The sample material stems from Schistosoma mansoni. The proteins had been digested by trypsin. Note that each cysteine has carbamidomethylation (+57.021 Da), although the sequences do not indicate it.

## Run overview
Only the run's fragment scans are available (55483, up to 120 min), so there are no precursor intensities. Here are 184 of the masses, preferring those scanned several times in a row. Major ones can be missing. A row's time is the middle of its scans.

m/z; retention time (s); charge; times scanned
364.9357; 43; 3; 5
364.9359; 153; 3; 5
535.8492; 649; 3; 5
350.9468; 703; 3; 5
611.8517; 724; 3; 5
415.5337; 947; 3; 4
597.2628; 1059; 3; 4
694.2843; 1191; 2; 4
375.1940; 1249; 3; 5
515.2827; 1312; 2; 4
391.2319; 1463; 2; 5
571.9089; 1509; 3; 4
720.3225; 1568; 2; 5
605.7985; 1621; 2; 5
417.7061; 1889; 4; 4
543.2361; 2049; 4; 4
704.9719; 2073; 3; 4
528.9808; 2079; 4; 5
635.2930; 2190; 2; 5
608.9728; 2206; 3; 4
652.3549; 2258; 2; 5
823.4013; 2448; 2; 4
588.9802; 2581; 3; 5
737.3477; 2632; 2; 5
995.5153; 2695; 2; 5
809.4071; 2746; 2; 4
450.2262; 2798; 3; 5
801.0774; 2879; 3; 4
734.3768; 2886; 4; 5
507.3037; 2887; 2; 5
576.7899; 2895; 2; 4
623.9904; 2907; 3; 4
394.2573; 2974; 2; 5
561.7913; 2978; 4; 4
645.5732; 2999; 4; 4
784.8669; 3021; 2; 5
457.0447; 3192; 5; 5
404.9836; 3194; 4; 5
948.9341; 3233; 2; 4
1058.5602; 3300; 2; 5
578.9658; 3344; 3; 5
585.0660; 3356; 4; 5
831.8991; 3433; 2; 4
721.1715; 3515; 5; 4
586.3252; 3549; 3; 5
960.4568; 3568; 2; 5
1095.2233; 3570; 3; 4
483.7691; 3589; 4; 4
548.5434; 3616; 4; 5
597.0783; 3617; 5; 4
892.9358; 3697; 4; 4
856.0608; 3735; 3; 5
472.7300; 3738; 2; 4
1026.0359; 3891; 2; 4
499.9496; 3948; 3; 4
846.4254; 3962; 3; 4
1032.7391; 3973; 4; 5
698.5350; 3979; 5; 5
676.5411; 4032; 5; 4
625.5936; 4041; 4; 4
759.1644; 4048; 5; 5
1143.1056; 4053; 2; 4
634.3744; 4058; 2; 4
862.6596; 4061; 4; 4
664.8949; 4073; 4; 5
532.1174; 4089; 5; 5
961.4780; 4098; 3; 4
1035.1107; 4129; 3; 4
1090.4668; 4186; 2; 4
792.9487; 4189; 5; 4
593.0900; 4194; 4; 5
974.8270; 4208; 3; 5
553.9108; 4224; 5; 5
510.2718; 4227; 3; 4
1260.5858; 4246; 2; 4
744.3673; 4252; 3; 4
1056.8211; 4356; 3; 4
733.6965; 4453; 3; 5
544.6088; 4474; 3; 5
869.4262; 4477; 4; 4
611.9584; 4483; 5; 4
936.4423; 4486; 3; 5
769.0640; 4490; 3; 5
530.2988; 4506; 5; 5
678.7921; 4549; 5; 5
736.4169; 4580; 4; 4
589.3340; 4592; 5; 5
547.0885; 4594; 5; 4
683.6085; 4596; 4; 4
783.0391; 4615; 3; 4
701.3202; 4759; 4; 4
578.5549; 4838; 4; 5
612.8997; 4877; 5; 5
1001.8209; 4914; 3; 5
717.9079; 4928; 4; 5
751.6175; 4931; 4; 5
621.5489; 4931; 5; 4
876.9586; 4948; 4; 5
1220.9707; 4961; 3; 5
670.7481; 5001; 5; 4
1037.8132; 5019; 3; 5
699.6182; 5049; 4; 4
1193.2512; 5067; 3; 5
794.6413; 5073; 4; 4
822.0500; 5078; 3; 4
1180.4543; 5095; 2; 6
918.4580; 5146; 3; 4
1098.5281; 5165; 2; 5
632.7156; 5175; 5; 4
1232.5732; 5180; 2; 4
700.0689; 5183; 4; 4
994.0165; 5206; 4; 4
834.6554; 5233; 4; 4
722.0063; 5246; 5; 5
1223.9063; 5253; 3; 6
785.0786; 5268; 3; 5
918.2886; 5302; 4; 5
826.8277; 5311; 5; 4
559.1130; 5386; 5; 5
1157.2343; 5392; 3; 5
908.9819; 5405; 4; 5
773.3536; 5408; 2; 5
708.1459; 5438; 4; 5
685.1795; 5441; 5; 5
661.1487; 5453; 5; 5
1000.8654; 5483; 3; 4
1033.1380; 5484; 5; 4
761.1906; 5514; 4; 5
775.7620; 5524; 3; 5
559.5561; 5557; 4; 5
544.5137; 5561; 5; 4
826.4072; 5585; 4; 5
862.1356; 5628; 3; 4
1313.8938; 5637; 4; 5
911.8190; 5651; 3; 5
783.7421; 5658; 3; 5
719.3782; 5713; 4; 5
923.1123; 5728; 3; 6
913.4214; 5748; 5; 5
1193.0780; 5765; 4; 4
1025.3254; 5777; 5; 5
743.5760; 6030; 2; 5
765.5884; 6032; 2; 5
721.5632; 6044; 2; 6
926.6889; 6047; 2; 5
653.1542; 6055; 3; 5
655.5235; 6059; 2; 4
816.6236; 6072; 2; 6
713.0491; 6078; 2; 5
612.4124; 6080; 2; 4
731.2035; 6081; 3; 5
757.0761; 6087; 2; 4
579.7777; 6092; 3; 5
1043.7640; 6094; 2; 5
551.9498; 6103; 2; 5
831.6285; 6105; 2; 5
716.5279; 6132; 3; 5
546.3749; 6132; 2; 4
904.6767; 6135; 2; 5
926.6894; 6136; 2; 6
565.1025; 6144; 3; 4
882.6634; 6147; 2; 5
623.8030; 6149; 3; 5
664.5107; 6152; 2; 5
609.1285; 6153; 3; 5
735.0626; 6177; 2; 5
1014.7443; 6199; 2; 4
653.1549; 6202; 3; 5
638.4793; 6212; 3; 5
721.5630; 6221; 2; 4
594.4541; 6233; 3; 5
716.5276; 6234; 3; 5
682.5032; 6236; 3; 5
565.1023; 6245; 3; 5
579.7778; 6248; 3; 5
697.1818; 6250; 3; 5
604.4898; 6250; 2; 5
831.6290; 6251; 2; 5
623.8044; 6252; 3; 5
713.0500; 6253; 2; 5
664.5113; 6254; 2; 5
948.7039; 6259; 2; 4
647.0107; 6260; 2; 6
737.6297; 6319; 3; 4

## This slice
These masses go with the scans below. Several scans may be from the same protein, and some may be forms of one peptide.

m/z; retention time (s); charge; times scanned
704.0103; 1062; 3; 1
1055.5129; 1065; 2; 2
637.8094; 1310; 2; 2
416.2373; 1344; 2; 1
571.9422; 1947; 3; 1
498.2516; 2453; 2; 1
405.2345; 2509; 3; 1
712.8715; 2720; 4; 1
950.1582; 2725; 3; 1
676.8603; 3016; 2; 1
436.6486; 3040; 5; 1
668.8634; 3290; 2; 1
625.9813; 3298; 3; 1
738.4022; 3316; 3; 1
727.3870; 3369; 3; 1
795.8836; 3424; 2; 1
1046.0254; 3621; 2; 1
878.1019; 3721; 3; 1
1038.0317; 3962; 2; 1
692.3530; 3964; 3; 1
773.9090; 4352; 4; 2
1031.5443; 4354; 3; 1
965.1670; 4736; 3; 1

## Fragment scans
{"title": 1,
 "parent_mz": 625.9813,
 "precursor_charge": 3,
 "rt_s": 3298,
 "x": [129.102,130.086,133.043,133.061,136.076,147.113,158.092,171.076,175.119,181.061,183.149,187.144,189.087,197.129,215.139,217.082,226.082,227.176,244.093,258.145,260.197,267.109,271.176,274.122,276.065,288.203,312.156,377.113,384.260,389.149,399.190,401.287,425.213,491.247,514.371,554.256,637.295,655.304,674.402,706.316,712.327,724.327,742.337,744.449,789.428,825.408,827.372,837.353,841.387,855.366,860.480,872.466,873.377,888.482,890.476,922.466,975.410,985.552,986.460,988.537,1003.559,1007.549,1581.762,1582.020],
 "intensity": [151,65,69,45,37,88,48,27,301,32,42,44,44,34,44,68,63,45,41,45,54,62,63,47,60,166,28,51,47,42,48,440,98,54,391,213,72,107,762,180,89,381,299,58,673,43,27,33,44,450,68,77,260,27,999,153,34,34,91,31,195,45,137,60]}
Best match: SSIHETSMLTDCILLR (99%)
Protein: TGc domain-containing protein (A0A5K4F232)
Labelled peaks: 890.476 (y7), 674.402 (y5), 789.428 (y6), 855.366 (b8-H2O), 401.287 (y3), 514.371 (y4), 724.327 (b7-H2O), 175.119 (y1), 742.337 (b7), 873.377 (b8), 554.256 (b5), 1003.559 (y8), 288.203 (y2), 655.304 (b6), 425.213 (b4), 986.460 (b9), 872.466 (y7-H2O), 637.295 (b6-H2O), 133.043 (imm C(cam)), 217.082 (TD internal), 271.176 (y2-NH3), 267.109 (HE internal), 276.065 (DC internal), 377.113 (TDC internal), 158.092 (y1-NH3), 384.260 (y3-NH3), 274.122 (CI internal), 227.176 (IL internal), 187.144 (LT-CO internal), 215.139 (LT internal), 189.087 (TS internal), 389.149 (DCI internal), 985.552 (y8-H2O), 197.129 (LT-H2O internal), 171.076 (TS-H2O internal)

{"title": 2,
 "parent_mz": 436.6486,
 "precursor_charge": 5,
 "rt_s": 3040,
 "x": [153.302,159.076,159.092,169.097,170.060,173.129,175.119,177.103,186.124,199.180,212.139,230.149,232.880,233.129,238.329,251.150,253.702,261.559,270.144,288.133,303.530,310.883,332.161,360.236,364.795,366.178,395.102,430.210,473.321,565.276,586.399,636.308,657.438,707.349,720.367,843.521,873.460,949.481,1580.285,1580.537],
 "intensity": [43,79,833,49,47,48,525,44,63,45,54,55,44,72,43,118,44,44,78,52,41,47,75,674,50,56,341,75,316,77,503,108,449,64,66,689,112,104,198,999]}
Best match: GTTKPATWKDLHWALIGKR (90%)
Protein: TGc domain-containing protein (A0A5K4F232)
Labelled peaks: 159.092 (imm W), 843.521 (y7), 360.236 (y3), 175.119 (y1), 586.399 (y5), 657.438 (y6), 473.321 (y4), 251.150 (LH internal), 159.076 (b2), 270.144 (b6-NH3 2+), 430.210 (WKD internal), 186.124 (GK internal), 366.178 (DLH internal), 230.149 (TK internal), 212.139 (TK-H2O internal), 288.133 (TW internal), 169.097 (PA internal)

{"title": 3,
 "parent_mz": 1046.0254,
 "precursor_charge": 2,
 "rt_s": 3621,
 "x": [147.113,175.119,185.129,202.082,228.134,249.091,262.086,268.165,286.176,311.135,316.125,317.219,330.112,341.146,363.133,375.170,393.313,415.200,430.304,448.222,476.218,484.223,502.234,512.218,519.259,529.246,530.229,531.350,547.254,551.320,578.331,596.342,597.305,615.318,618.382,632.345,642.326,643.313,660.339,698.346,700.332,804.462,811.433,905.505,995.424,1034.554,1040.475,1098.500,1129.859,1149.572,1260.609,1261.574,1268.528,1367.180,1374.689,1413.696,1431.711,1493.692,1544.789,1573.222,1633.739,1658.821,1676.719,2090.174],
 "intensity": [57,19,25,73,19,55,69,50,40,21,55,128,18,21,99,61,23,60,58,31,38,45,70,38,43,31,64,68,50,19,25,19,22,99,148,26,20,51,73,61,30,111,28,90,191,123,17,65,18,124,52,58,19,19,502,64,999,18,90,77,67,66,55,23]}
Best match: LATM(ox)NLGPQDETWSTLGLK (99%)
Protein: TGc domain-containing protein (A0A5K4F232)
Labelled peaks: 1431.711 (y13), 1374.689 (y12), 618.382 (y6), 317.219 (y3), 1149.572 (y10), 1034.554 (y9), 804.462 (y7), 363.133 (TM(ox)N internal), 1544.789 (y14), 905.505 (y8), 660.339 (b6), 262.086 (M(ox)N internal), 531.350 (y5), 530.229 (b5-NH3), 1413.696 (y13-H2O), 375.170 (M(ox)NL internal), 415.200 (b4-H2O), 430.304 (y4), 147.113 (y1), 249.091 (TM(ox) internal), 1260.609 (y11-NH3), 643.313 (b6-NH3), 268.165 (b3-H2O), 547.254 (b5), 519.259 (a5), 286.176 (b3), 476.218 (TM(ox)NL internal), 529.246 (b5-H2O), 700.332 (b7-NH3), 632.345 (a6), 185.129 (b2), 341.146 (PQD internal), 642.326 (b6-H2O), 596.342 (b6-CH4SO), 228.134 (NL internal), 1040.475 (b10-NH3)
Further peaks fit a co-eluting peptide: EDLTPFQYGDDIPEAPER (2+), giving 175.119 (y1), 698.346 (y6), 811.433 (y7), 1098.500 (y10), 1261.574 (y11)

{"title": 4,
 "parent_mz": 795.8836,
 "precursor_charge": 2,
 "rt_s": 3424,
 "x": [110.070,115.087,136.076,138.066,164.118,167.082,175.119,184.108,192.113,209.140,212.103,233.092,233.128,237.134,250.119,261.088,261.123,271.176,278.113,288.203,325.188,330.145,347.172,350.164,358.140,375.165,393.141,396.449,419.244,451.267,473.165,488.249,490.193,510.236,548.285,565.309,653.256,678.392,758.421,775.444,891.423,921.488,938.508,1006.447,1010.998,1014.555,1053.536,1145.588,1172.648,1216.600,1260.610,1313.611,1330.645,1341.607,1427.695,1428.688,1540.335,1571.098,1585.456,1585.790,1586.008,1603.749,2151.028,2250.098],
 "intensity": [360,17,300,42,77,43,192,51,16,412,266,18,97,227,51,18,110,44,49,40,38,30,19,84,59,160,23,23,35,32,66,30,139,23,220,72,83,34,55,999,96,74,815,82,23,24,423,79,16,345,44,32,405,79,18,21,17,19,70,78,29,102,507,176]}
Best match: YPNYDYPINYIR (99%)
Protein: Hypotheticial protein (G4LXS5)
Labelled peaks: 775.444 (y6), 938.508 (y7), 1053.536 (y8), 1330.645 (y10), 1216.600 (y9), 136.076 (imm Y), 212.103 (PN internal), 548.285 (y4-NH3), 175.119 (y1), 375.165 (b3), 490.193 (PNYD internal), 261.123 (b2), 233.128 (a2), 653.256 (b5), 921.488 (y7-NH3), 565.309 (y4), 358.140 (b3-NH3), 758.421 (y6-NH3), 250.119 (NY-CO internal), 184.108 (PN-CO internal), 278.113 (NY internal), 271.176 (y2-NH3), 288.203 (y2), 325.188 (PIN internal), 678.392 (y5), 451.267 (y3), 1313.611 (y10-NH3), 488.249 (YPIN internal), 393.141 (NYD internal), 1428.688 (y11 M+1), 347.172 (a3), 1427.695 (y11)

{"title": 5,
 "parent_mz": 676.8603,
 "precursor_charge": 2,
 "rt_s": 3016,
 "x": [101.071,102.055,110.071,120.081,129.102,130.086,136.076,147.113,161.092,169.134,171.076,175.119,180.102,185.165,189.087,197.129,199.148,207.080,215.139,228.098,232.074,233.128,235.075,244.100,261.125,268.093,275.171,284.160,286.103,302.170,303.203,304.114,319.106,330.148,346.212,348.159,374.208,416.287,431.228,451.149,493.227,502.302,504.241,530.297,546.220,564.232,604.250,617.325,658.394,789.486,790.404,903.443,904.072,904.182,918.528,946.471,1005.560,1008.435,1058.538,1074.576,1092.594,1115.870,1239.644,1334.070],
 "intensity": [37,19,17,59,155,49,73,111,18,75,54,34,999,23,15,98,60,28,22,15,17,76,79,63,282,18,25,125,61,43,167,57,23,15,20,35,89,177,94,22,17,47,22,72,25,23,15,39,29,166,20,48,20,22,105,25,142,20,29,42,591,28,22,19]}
Best match: IM(ox)SSEIPYIGVK (99%)
Protein: TGc domain-containing protein (A0A5K4F232)
Labelled peaks: 1092.594 (y10), 261.125 (b2), 416.287 (y4), 303.203 (y3), 789.486 (y7), 129.102 (y1-H2O), 1005.560 (y9), 284.160 (b3-CH4SO), 147.113 (y1), 918.528 (y8), 197.129 (b2-CH4SO), 431.228 (PYIG internal), 374.208 (IPY internal), 235.075 (M(ox)S internal), 136.076 (imm Y), 530.297 (PYIGV internal), 286.103 (SSE-H2O internal), 304.114 (SSE internal), 130.086 (y1-NH3), 1074.576 (y10-H2O), 348.159 (b3), 207.080 (M(ox)S-CO internal), 546.220 (b5-H2O), 564.232 (b5), 451.149 (M(ox)SSE internal), 102.055 (imm E), 330.148 (b3-H2O)

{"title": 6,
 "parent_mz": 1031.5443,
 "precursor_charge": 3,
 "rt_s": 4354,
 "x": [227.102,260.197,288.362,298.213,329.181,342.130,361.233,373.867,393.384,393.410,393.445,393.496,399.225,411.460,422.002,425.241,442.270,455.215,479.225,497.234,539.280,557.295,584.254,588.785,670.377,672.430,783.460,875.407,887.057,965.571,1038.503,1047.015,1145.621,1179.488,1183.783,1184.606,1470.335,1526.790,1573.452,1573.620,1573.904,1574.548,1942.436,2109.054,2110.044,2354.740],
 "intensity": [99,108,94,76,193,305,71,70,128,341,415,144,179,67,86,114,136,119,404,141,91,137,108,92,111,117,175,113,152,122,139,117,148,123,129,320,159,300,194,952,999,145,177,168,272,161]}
Best match: AKELDLITVPEDLETQLNCHTGLLEIK (90%)
Protein: TGc domain-containing protein (A0A5K4F232)
Labelled peaks: 1184.606 (y10), 342.130 (PED internal), 1526.790 (y13), 2110.044 (y18), 329.181 (b3), 783.460 (b7), 557.295 (b5), 442.270 (b4), 965.571 (b9-H2O), 455.215 (PEDL internal), 1047.015 (y18-NH3 2+), 672.430 (y6), 425.241 (b4-NH3), 670.377 (b6), 260.197 (y2), 584.254 (PEDLE internal), 539.280 (b5-H2O)

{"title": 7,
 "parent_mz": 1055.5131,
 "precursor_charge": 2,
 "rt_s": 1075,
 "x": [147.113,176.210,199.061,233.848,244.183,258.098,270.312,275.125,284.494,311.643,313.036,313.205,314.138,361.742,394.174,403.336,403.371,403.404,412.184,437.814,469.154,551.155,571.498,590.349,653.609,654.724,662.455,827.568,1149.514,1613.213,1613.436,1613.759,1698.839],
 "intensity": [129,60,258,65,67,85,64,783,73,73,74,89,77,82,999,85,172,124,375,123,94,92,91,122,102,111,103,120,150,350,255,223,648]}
Best match: HHHPQQQQQDQQQTTIK (90%)
Protein: TGc domain-containing protein (A0A5K4F232)
Labelled peaks: 394.174 (b3-H2O), 275.125 (b2), 1698.839 (y14), 412.184 (b3), 147.113 (y1), 590.349 (y5)

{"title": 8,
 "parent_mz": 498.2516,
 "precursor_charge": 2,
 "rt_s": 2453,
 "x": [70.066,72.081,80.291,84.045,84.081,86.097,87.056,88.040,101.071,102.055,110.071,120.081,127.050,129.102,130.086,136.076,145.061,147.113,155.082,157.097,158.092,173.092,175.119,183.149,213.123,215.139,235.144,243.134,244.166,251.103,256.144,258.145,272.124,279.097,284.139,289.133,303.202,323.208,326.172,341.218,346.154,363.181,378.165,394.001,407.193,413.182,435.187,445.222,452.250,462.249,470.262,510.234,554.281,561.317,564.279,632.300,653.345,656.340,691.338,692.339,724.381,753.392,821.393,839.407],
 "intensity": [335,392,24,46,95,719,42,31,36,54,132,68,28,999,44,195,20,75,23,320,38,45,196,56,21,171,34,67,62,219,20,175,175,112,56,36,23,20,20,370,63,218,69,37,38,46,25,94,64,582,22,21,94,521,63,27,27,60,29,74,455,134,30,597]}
Best match: GVDYVVGMR (99%)
Protein: TGc domain-containing protein (A0A5K4F232)
Labelled peaks: 129.102 (a2), 839.407 (y7), 462.249 (y4), 561.317 (y5), 724.381 (y6), 72.081 (imm V), 157.097 (b2), 251.103 (DY-CO internal), 363.181 (y3), 175.119 (y1), 136.076 (imm Y), 272.124 (b3), 279.097 (DY internal), 445.222 (y4-NH3), 378.165 (VDY internal), 346.154 (y3-NH3), 407.193 (a4), 158.092 (y1-NH3), 289.133 (y2-NH3), 88.040 (imm D), 821.393 (b8), 435.187 (b4)

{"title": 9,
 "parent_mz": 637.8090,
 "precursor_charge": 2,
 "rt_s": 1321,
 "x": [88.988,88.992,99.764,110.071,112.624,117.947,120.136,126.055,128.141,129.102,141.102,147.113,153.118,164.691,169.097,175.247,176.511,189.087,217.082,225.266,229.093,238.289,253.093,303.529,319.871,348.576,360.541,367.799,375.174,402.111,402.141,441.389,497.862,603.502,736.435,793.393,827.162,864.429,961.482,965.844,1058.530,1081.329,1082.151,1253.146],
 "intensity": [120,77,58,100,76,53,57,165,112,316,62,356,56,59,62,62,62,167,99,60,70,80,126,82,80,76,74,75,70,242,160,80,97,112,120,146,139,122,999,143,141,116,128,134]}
Best match: SEPPATTEESVK (90%)
Protein: TGc domain-containing protein (A0A5K4F232)
Labelled peaks: 961.482 (y9), 147.113 (y1), 129.102 (y1-H2O), 189.087 (a2), 793.393 (y7), 1058.530 (y10), 864.429 (y8), 217.082 (b2)

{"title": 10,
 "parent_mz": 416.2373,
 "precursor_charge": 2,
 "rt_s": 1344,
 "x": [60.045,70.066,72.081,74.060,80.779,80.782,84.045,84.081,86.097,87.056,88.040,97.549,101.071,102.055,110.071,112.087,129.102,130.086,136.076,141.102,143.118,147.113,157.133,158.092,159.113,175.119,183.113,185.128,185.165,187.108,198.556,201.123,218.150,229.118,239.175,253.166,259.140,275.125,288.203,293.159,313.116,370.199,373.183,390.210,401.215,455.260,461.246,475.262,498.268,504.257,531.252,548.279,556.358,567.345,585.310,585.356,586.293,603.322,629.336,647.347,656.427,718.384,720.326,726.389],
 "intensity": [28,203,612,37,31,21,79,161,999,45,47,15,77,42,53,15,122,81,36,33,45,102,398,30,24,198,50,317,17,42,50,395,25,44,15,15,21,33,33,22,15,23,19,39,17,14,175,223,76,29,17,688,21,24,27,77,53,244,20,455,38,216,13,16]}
Best match: LAVSANTR (99%)
Protein: TGc domain-containing protein (A0A5K4F232)
Labelled peaks: 86.097 (imm L/I), 548.279 (y5), 72.081 (imm V), 647.347 (y6), 157.133 (a2), 185.128 (b2), 718.384 (y7), 175.119 (y1), 461.246 (y4), 87.056 (imm N), 187.108 (VS internal), 390.210 (y3), 74.060 (imm T), 158.092 (y1-NH3), 60.045 (imm S), 159.113 (VS-CO internal), 259.140 (y2-NH3), 629.336 (y6-H2O), 373.183 (y3-NH3), 531.252 (y5-NH3), 112.087 (imm R-NH3)

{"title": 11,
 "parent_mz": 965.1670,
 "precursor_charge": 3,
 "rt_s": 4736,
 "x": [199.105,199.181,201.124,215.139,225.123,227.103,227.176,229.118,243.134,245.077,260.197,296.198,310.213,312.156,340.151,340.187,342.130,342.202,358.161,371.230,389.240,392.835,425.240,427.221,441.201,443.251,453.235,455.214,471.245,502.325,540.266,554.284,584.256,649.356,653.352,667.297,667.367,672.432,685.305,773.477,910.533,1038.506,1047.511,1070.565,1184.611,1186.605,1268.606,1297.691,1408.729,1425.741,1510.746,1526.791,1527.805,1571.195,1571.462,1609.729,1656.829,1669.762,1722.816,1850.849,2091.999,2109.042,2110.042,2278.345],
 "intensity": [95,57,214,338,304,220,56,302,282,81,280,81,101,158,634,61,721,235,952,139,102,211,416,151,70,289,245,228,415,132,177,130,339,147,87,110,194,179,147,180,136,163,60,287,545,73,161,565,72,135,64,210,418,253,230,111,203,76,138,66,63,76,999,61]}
Compared with scan 6, the neutral mass is about 199.13 Da lighter. Shared peaks include scan 6's y2, y6, y10, y13 and y18. Shifted by that mass: scan 6's b4 to 243.134 (b2 here), b5 to 358.161 (b3 here), b6 to 471.245 (b4 here).
Best match: ELDLITVPEDLETQLNCHTGLLEIK (99%)
Protein: TGc domain-containing protein (A0A5K4F232)
Labelled peaks: 2110.042 (y18), 358.161 (b3), 342.130 (PED internal), 340.151 (b3-H2O), 1297.691 (y11), 1184.611 (y10), 471.245 (b4), 584.256 (PEDLE internal), 215.139 (a2), 225.123 (b2-H2O), 229.118 (LD internal), 443.251 (a4), 1070.565 (y9), 243.134 (b2), 260.197 (y2), 453.235 (b4-H2O), 342.202 (LDL internal), 455.214 (PEDL internal), 227.103 (PE internal), 201.124 (TV internal), 1526.791 (y13), 667.367 (b6-H2O), 773.477 (y7), 672.432 (y6), 427.221 (TVPE internal), 685.305 (PEDLET internal), 649.356 (y11 2+), 371.230 (y3-H2O), 910.533 (y8), 1425.741 (y12), 502.325 (y4), 389.240 (y3), 245.077 (ED internal), 1408.729 (y12-NH3), 441.201 (VPED internal), 199.181 (LI-CO internal), 227.176 (LI internal)

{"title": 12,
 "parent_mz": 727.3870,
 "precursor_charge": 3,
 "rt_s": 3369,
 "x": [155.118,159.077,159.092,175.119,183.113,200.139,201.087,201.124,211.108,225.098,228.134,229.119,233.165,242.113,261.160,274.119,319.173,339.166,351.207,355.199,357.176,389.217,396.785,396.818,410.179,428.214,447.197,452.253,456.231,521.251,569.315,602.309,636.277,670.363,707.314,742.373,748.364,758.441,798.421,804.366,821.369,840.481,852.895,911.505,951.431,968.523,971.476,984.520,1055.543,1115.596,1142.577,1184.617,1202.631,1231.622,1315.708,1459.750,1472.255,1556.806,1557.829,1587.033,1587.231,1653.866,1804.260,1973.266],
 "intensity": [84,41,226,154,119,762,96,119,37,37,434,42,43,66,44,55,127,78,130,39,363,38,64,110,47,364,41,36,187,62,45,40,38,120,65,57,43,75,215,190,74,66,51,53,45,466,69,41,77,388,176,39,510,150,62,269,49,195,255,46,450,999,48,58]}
Best match: NIEAVPPGSLSFGIQTIHGSR (99%)
Protein: TGc domain-containing protein (A0A5K4F232)
Labelled peaks: 1653.866 (y16), 200.139 (a2), 1202.631 (y11), 968.523 (y9), 228.134 (b2), 1115.596 (y10), 428.214 (b4), 357.176 (b3), 1459.750 (y14), 798.421 (y7), 1556.806 (y15), 456.231 (y4), 175.119 (y1), 319.173 (y3), 670.363 (y6), 201.124 (SL internal), 183.113 (SL-H2O internal), 201.087 (EA internal), 339.166 (b3-H2O), 242.113 (PGS internal), 1315.708 (y12), 911.505 (y8), 569.315 (y5), 1184.617 (y11-H2O), 355.199 (PGSL internal), 211.108 (b2-NH3), 452.253 (PPGSL internal)

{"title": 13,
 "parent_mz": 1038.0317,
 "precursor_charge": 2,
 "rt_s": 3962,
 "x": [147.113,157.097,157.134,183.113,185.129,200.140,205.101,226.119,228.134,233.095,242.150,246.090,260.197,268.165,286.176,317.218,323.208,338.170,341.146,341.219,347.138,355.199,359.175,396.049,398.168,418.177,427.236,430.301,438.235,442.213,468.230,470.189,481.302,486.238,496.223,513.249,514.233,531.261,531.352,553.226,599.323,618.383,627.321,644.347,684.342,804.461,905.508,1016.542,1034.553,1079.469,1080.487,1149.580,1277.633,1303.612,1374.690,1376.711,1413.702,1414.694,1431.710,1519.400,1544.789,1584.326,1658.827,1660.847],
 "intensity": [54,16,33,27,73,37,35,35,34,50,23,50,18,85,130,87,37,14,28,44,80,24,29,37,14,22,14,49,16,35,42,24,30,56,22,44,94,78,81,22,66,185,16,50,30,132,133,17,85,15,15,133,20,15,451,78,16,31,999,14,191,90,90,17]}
Against scan 3, this peptide measures about 15.99 Da lighter. Recurring here: that scan's y6, y7, y8, y9, y10, y12, y13 and y14. Shifted by that mass: that scan's b5 to 531.261, b6 to 644.347.
Best match: LATMNLGPQDETWSTLGLK (99%)
Protein: TGc domain-containing protein (A0A5K4F232)
Labelled peaks: 1431.710 (y13), 1374.690 (y12), 1544.789 (y14), 618.383 (y6), 905.508 (y8), 1149.580 (y10), 804.461 (y7), 286.176 (b3), 514.233 (b5-NH3), 1658.827 (y15), 317.218 (y3), 268.165 (b3-H2O), 1034.553 (y9), 531.352 (y5), 347.138 (TMN internal), 531.261 (b5), 185.129 (b2), 147.113 (y1), 233.095 (TM internal), 644.347 (b6), 246.090 (MN internal), 430.301 (y4), 513.249 (b5-H2O), 200.140 (NL-CO internal), 226.119 (PQ internal), 205.101 (TM-CO internal), 228.134 (NL internal), 157.134 (a2), 1414.694 (y13-NH3), 684.342 (b7-NH3), 359.175 (MNL internal), 341.146 (PQD internal), 470.189 (PQDE internal), 418.177 (ATMN internal), 1277.633 (y11), 260.197 (y2), 1016.542 (y9-H2O), 627.321 (b6-NH3), 1413.702 (y13-H2O), 398.168 (GPQD internal)

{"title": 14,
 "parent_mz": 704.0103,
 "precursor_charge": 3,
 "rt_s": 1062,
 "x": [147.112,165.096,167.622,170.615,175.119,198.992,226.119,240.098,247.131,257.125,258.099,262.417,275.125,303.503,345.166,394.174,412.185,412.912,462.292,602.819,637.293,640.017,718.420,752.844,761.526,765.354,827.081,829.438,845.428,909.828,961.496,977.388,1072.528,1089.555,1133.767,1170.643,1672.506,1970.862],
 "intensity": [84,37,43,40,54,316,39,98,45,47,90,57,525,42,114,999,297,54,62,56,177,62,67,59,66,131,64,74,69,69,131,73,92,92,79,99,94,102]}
The same neutral mass as scan 7, in a different charge state and at about the same time. Recurring here: that scan's b2, b3 and y1.
Best match: HHHPQQQQQDQQQTTIK (99%)
Protein: TGc domain-containing protein (A0A5K4F232)
Labelled peaks: 394.174 (b3-H2O), 275.125 (b2), 412.185 (b3), 637.293 (b5), 961.496 (y8), 765.354 (b6), 1072.528 (y9-NH3), 1089.555 (y9), 147.112 (y1), 829.438 (y7-NH3), 462.292 (y4), 257.125 (QQ internal), 247.131 (a2), 226.119 (PQ internal)

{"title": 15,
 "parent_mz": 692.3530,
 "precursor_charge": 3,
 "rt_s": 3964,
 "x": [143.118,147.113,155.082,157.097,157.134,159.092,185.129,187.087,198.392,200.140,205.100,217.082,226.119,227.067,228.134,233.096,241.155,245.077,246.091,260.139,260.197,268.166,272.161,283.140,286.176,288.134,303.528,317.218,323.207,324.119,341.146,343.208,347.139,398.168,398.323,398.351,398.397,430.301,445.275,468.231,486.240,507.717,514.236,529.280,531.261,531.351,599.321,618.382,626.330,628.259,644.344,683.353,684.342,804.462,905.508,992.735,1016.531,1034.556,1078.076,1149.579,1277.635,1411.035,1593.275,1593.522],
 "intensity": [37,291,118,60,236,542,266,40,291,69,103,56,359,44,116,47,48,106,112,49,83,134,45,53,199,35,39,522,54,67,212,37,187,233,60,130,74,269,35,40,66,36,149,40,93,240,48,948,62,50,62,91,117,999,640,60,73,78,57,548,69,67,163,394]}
The same neutral mass as scan 13, at another charge and at about the same time. Shared peaks include scan 13's y4, y5, y6, y7, y8, y9, y10 and y11.
Best match: LATMNLGPQDETWSTLGLK (99%)
Protein: TGc domain-containing protein (A0A5K4F232)
Labelled peaks: 804.462 (y7), 618.382 (y6), 905.508 (y8), 1149.579 (y10), 159.092 (imm W), 317.218 (y3), 226.119 (PQ internal), 147.113 (y1), 430.301 (y4), 185.129 (b2), 531.351 (y5), 157.134 (a2), 398.168 (GPQD internal), 341.146 (PQD internal), 286.176 (b3), 347.139 (TMN internal), 514.236 (b5-NH3), 268.166 (b3-H2O), 155.082 (GP internal), 684.342 (b7-NH3), 228.134 (NL internal), 246.091 (MN internal), 245.077 (DE internal), 205.100 (TM-CO internal), 531.261 (b5), 683.353 (b7-H2O), 260.197 (y2), 1034.556 (y9), 1277.635 (y11), 200.140 (NL-CO internal), 626.330 (b6-H2O), 644.344 (b6), 217.082 (DE-CO internal), 283.140 (GPQ internal), 260.139 (TW-CO internal), 233.096 (TM internal), 272.161 (TLG internal), 227.067 (DE-H2O internal), 288.134 (TW internal)

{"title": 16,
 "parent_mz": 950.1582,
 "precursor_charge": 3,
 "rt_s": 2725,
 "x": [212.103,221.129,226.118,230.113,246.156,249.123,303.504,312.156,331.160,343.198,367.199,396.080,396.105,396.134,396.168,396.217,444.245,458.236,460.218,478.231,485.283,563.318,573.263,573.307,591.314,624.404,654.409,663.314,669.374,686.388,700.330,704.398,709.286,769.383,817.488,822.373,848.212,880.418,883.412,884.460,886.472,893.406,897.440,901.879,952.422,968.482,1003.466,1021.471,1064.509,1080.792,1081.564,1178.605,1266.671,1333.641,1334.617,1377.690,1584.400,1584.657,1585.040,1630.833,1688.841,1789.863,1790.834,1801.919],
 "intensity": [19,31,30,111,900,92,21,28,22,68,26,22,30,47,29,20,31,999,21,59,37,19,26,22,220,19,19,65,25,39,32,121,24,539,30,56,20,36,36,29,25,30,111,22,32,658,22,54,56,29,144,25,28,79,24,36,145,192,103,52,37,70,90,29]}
Best match: FTTQLIINKPTSGDNHIAQPVDPDAR (99%)
Protein: TGc domain-containing protein (A0A5K4F232)
Labelled peaks: 458.236 (y4), 246.156 (y2), 968.482 (y9), 769.383 (y7), 591.314 (b5), 1081.564 (y10), 704.398 (b6), 230.113 (TQ internal), 897.440 (y8), 249.123 (b2), 1789.863 (y17), 343.198 (TQL internal), 478.231 (b4), 1630.833 (b15), 686.388 (b6-H2O), 880.418 (y8-NH3), 221.129 (a2), 444.245 (TTQL internal), 226.118 (QP internal), 817.488 (b7), 884.460 (b16 2+), 312.156 (PVD internal), 573.263 (y5), 331.160 (TTQ internal), 573.307 (b5-H2O), 460.218 (b4-H2O), 563.318 (a5), 212.103 (TQ-H2O internal)

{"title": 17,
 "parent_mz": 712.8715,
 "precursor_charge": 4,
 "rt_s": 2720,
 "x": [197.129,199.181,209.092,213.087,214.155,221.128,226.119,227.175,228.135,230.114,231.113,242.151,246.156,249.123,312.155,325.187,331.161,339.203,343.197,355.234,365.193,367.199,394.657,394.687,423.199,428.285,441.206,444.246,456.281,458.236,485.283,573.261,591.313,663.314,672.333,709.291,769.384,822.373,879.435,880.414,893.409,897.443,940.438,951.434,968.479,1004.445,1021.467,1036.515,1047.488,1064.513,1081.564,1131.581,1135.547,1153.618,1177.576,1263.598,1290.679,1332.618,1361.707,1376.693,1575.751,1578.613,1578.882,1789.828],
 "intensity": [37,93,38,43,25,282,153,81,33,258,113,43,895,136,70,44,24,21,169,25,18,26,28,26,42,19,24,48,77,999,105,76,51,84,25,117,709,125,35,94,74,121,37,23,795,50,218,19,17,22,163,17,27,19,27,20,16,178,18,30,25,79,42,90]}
The same neutral mass as scan 16, in a different charge state and at about the same time. Recurring here: scan 16's b5, y2, y4, y5, y7, y8, y9 and y10.
Best match: FTTQLIINKPTSGDNHIAQPVDPDAR (90%)
Protein: TGc domain-containing protein (A0A5K4F232)
Labelled peaks: 458.236 (y4), 246.156 (y2), 968.479 (y9), 769.384 (y7), 221.128 (a2), 230.114 (TQ internal), 343.197 (TQL internal), 1081.564 (y10), 226.119 (QP internal), 249.123 (b2), 897.443 (y8), 231.113 (b2-H2O), 880.414 (y8-NH3), 199.181 (LI-CO internal), 227.175 (LI internal), 456.281 (TQLI internal), 573.261 (y5), 312.155 (PVD internal), 591.313 (b5), 444.246 (TTQL internal), 325.187 (QPV internal), 242.151 (QL internal), 213.087 (DP internal), 197.129 (PV internal), 879.435 (y8-H2O), 228.135 (IN internal), 355.234 (QLI internal), 672.333 (y6), 214.155 (QL-CO internal), 441.206 (y4-NH3), 331.161 (TTQ internal), 365.193 (NHI internal)

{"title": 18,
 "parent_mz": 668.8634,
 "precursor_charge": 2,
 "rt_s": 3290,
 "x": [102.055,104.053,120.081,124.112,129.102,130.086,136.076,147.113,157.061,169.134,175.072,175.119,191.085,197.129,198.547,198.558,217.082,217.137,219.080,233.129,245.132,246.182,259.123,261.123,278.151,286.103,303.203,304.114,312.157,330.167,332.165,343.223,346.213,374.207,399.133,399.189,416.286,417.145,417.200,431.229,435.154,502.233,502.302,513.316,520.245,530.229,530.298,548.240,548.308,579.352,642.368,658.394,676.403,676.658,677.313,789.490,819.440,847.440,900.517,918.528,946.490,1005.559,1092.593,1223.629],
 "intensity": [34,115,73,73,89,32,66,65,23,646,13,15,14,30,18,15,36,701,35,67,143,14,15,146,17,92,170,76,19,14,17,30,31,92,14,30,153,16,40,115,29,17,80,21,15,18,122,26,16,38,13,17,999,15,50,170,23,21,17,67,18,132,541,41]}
Compared with scan 5, this peptide measures about 15.99 Da lighter. The peaks in common include scan 5's y1, y3, y4, y7, y8, y9 and y10. Shifted by that mass: that scan's b2 to 245.132, b3 to 332.165, b5 to 548.240.
Best match: IMSSEIPYIGVK (99%)
Protein: TGc domain-containing protein (A0A5K4F232)
Labelled peaks: 676.403 (y6), 217.137 (a2), 1092.593 (y10), 789.490 (y7), 303.203 (y3), 416.286 (y4), 261.123 (PY internal), 245.132 (b2), 1005.559 (y9), 530.298 (PYIGV internal), 104.053 (imm M), 431.229 (PYIG internal), 286.103 (SSE-H2O internal), 374.207 (IPY internal), 129.102 (y1-H2O), 304.114 (SSE internal), 918.528 (y8), 233.129 (PY-CO internal), 136.076 (imm Y), 147.113 (y1), 1223.629 (y11), 417.200 (SSEI internal), 579.352 (y5), 217.082 (SE internal), 219.080 (MS internal), 102.055 (imm E), 130.086 (y1-NH3), 435.154 (MSSE internal), 548.240 (b5), 157.061 (SS-H2O internal), 312.157 (SEI-H2O internal), 530.229 (b5-H2O), 900.517 (y8-H2O), 332.165 (b3), 520.245 (a5), 330.167 (SEI internal), 191.085 (MS-CO internal), 246.182 (y2), 175.072 (SS internal)

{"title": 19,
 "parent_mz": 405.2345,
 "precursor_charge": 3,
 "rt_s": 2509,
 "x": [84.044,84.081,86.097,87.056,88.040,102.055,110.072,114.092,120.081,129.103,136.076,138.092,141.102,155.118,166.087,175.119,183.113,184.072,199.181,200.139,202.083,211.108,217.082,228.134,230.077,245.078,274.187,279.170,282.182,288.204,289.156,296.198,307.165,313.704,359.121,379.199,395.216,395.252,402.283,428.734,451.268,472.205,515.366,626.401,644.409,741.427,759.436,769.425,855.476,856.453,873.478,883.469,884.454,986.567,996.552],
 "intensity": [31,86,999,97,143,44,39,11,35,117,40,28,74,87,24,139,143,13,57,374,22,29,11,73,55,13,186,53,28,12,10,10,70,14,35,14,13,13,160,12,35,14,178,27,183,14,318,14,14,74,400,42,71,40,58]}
Best match: NLINDELKVR (99%)
Protein: TGc domain-containing protein (A0A5K4F232)
Labelled peaks: 86.097 (imm L/I), 873.478 (y7), 200.139 (a2), 759.436 (y6), 274.187 (y2), 644.409 (y5), 515.366 (y4), 402.283 (y3), 88.040 (imm D), 175.119 (y1), 87.056 (a1), 84.081 (imm K-NH3), 856.453 (y7-NH3), 228.134 (b2), 230.077 (ND internal), 102.055 (imm E), 986.567 (y8), 359.121 (NDE internal), 84.044 (imm E-H2O), 211.108 (b2-NH3), 626.401 (y5-H2O), 202.083 (ND-CO internal), 472.205 (INDE internal), 313.704 (y5-H2O 2+), 855.476 (y7-H2O), 741.427 (y6-H2O), 245.078 (DE internal), 428.734 (y7-NH3 2+), 217.082 (DE-CO internal)

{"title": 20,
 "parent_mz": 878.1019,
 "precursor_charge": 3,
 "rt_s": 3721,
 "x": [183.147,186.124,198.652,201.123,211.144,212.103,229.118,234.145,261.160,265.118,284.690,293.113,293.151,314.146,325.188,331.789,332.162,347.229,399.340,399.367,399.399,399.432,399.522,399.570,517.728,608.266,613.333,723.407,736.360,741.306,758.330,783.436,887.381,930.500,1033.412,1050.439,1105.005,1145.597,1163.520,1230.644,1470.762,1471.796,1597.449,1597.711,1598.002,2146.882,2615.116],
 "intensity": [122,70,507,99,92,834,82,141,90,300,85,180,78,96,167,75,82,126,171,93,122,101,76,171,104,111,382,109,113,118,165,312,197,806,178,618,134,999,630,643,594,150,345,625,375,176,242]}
Best match: YEGKDDNLDLPNLSQFGLHELSK (90%)
Protein: TGc domain-containing protein (A0A5K4F232)
Labelled peaks: 1145.597 (y10), 930.500 (y8), 1163.520 (b10), 1050.439 (b9), 613.333 (y5), 783.436 (y7), 265.118 (a2), 293.113 (b2), 1033.412 (b9-NH3), 325.188 (LPN internal), 234.145 (y2), 347.229 (y3)

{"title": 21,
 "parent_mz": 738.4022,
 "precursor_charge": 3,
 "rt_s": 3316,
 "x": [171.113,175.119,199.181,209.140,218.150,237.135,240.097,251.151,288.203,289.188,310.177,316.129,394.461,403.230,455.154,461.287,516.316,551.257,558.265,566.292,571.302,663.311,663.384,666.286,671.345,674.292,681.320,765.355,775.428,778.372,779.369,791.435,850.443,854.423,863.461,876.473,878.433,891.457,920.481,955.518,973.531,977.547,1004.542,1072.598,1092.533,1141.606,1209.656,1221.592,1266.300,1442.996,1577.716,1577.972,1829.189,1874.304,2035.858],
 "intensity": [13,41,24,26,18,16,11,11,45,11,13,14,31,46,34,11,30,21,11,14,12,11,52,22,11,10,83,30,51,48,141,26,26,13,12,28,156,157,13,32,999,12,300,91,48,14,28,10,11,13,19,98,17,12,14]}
Best match: LLSHDDPLIHVPTTGSIELR (99%)
Protein: TGc domain-containing protein (A0A5K4F232)
Labelled peaks: 973.531 (y9), 1004.542 (b9), 891.457 (b8), 1072.598 (y10), 681.320 (b6), 775.428 (y7), 778.372 (b7), 288.203 (y2), 175.119 (y1), 455.154 (SHDD internal), 955.518 (y9-H2O), 1209.656 (y11), 876.473 (y8), 209.140 (HV-CO internal), 199.181 (a2), 237.135 (HV internal), 566.292 (b5), 1141.606 (b10), 571.302 (b10 2+), 863.461 (a8), 461.287 (PLIH internal), 663.311 (b6-H2O), 251.151 (IH internal)

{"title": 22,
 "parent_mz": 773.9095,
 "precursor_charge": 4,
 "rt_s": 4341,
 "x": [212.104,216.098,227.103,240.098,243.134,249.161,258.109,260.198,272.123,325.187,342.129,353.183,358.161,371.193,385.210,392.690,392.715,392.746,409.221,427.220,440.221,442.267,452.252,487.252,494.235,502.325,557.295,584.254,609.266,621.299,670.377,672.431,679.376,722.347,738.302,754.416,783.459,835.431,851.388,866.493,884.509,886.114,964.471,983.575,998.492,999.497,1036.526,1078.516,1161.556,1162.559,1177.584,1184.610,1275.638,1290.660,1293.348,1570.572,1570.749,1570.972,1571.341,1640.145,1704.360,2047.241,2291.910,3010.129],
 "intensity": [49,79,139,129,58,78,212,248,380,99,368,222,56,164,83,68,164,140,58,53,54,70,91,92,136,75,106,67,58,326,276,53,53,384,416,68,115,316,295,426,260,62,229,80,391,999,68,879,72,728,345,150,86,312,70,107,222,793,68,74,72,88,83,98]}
Same neutral mass as scan 6, in a different charge state and at about the same time. The peaks in common include that scan's b4, b5, b6, b7, y2, y6 and y10.
Best match: AKELDLITVPEDLETQLNCHTGLLEIK (90%)
Protein: TGc domain-containing protein (A0A5K4F232)
Labelled peaks: 866.493 (b8-H2O), 998.492 (y17-NH3 2+), 670.377 (b6), 884.509 (b8), 260.198 (y2), 1184.610 (y10), 783.459 (b7), 557.295 (b5), 983.575 (b9), 502.325 (y4), 442.267 (b4), 672.431 (y6)

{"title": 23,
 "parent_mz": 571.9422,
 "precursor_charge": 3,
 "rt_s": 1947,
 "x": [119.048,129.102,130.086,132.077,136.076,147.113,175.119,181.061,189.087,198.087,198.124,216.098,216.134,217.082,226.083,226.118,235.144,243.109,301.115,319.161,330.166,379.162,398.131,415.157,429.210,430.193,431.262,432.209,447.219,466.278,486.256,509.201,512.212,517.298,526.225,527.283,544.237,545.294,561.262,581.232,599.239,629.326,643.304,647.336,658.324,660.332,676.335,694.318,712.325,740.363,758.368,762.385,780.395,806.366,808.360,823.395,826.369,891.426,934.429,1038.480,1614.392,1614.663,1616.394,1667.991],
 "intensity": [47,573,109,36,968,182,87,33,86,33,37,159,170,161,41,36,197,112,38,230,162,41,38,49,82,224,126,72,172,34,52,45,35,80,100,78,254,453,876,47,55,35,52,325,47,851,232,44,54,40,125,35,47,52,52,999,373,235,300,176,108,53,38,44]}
Best match: SKSEIMSQYVNQGDK (99%)
Protein: TGc domain-containing protein (A0A5K4F232)
Labelled peaks: 823.395 (y7), 136.076 (imm Y), 561.262 (y5), 660.332 (y6), 129.102 (y1-H2O), 545.294 (b5), 934.429 (y8-NH3), 544.237 (y5-NH3), 891.426 (b8), 676.335 (b6), 319.161 (y3), 430.193 (y4-NH3), 147.113 (y1), 1038.480 (y9), 447.219 (y4), 216.134 (b2), 330.166 (SEI internal), 217.082 (SE internal), 216.098 (SQ internal), 243.109 (NQ internal), 130.086 (y1-NH3), 189.087 (SE-CO internal), 429.210 (y4-H2O), 517.298 (a5), 527.283 (b5-H2O), 432.209 (b4), 643.304 (y6-NH3), 806.366 (y7-NH3), 415.157 (NQGD internal), 658.324 (b6-H2O), 379.162 (SQY internal), 301.115 (QGD internal), 198.124 (b2-H2O), 198.087 (SQ-H2O internal)

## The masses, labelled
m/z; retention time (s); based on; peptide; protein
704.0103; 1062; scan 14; HHHPQQQQQDQQQTTIK; TGc domain-containing protein (A0A5K4F232)
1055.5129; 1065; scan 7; HHHPQQQQQDQQQTTIK; TGc domain-containing protein (A0A5K4F232)
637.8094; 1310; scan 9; SEPPATTEESVK; TGc domain-containing protein (A0A5K4F232)
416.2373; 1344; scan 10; LAVSANTR; TGc domain-containing protein (A0A5K4F232)
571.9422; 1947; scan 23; SKSEIMSQYVNQGDK; TGc domain-containing protein (A0A5K4F232)
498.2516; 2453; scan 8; GVDYVVGMR; TGc domain-containing protein (A0A5K4F232)
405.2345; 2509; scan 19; NLINDELKVR; TGc domain-containing protein (A0A5K4F232)
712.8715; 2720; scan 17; FTTQLIINKPTSGDNHIAQPVDPDAR; TGc domain-containing protein (A0A5K4F232)
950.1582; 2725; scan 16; FTTQLIINKPTSGDNHIAQPVDPDAR; TGc domain-containing protein (A0A5K4F232)
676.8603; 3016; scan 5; IM(ox)SSEIPYIGVK; TGc domain-containing protein (A0A5K4F232)
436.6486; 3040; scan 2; GTTKPATWKDLHWALIGKR; TGc domain-containing protein (A0A5K4F232)
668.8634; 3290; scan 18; IMSSEIPYIGVK; TGc domain-containing protein (A0A5K4F232)
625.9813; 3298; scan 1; SSIHETSMLTDCILLR; TGc domain-containing protein (A0A5K4F232)
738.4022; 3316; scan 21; LLSHDDPLIHVPTTGSIELR; TGc domain-containing protein (A0A5K4F232)
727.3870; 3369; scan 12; NIEAVPPGSLSFGIQTIHGSR; TGc domain-containing protein (A0A5K4F232)
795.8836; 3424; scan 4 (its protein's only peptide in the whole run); YPNYDYPINYIR; Hypotheticial protein (G4LXS5) (rests on one peptide)
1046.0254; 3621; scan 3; LATM(ox)NLGPQDETWSTLGLK; TGc domain-containing protein (A0A5K4F232)
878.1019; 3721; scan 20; YEGKDDNLDLPNLSQFGLHELSK; TGc domain-containing protein (A0A5K4F232)
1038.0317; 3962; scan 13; LATMNLGPQDETWSTLGLK; TGc domain-containing protein (A0A5K4F232)
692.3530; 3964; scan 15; LATMNLGPQDETWSTLGLK; TGc domain-containing protein (A0A5K4F232)
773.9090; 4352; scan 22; AKELDLITVPEDLETQLNCHTGLLEIK; TGc domain-containing protein (A0A5K4F232)
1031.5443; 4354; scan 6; AKELDLITVPEDLETQLNCHTGLLEIK; TGc domain-containing protein (A0A5K4F232)
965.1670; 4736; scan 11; ELDLITVPEDLETQLNCHTGLLEIK; TGc domain-containing protein (A0A5K4F232)

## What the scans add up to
- Scans 1, 2, 3, 5, 6, 7, 8, 9, 10, 11, 12, 13, 14, 15, 16, 17, 18, 19, 20, 21, 22 and 23: 16 peptides of TGc domain-containing protein (A0A5K4F232). These scans cover residues 48-59, 113-138, 143-171, 258-266, 325-332, 434-456, 552-578, 597-633, 690-728, 732-746, 876-887 and 901-917 of its 917 residues.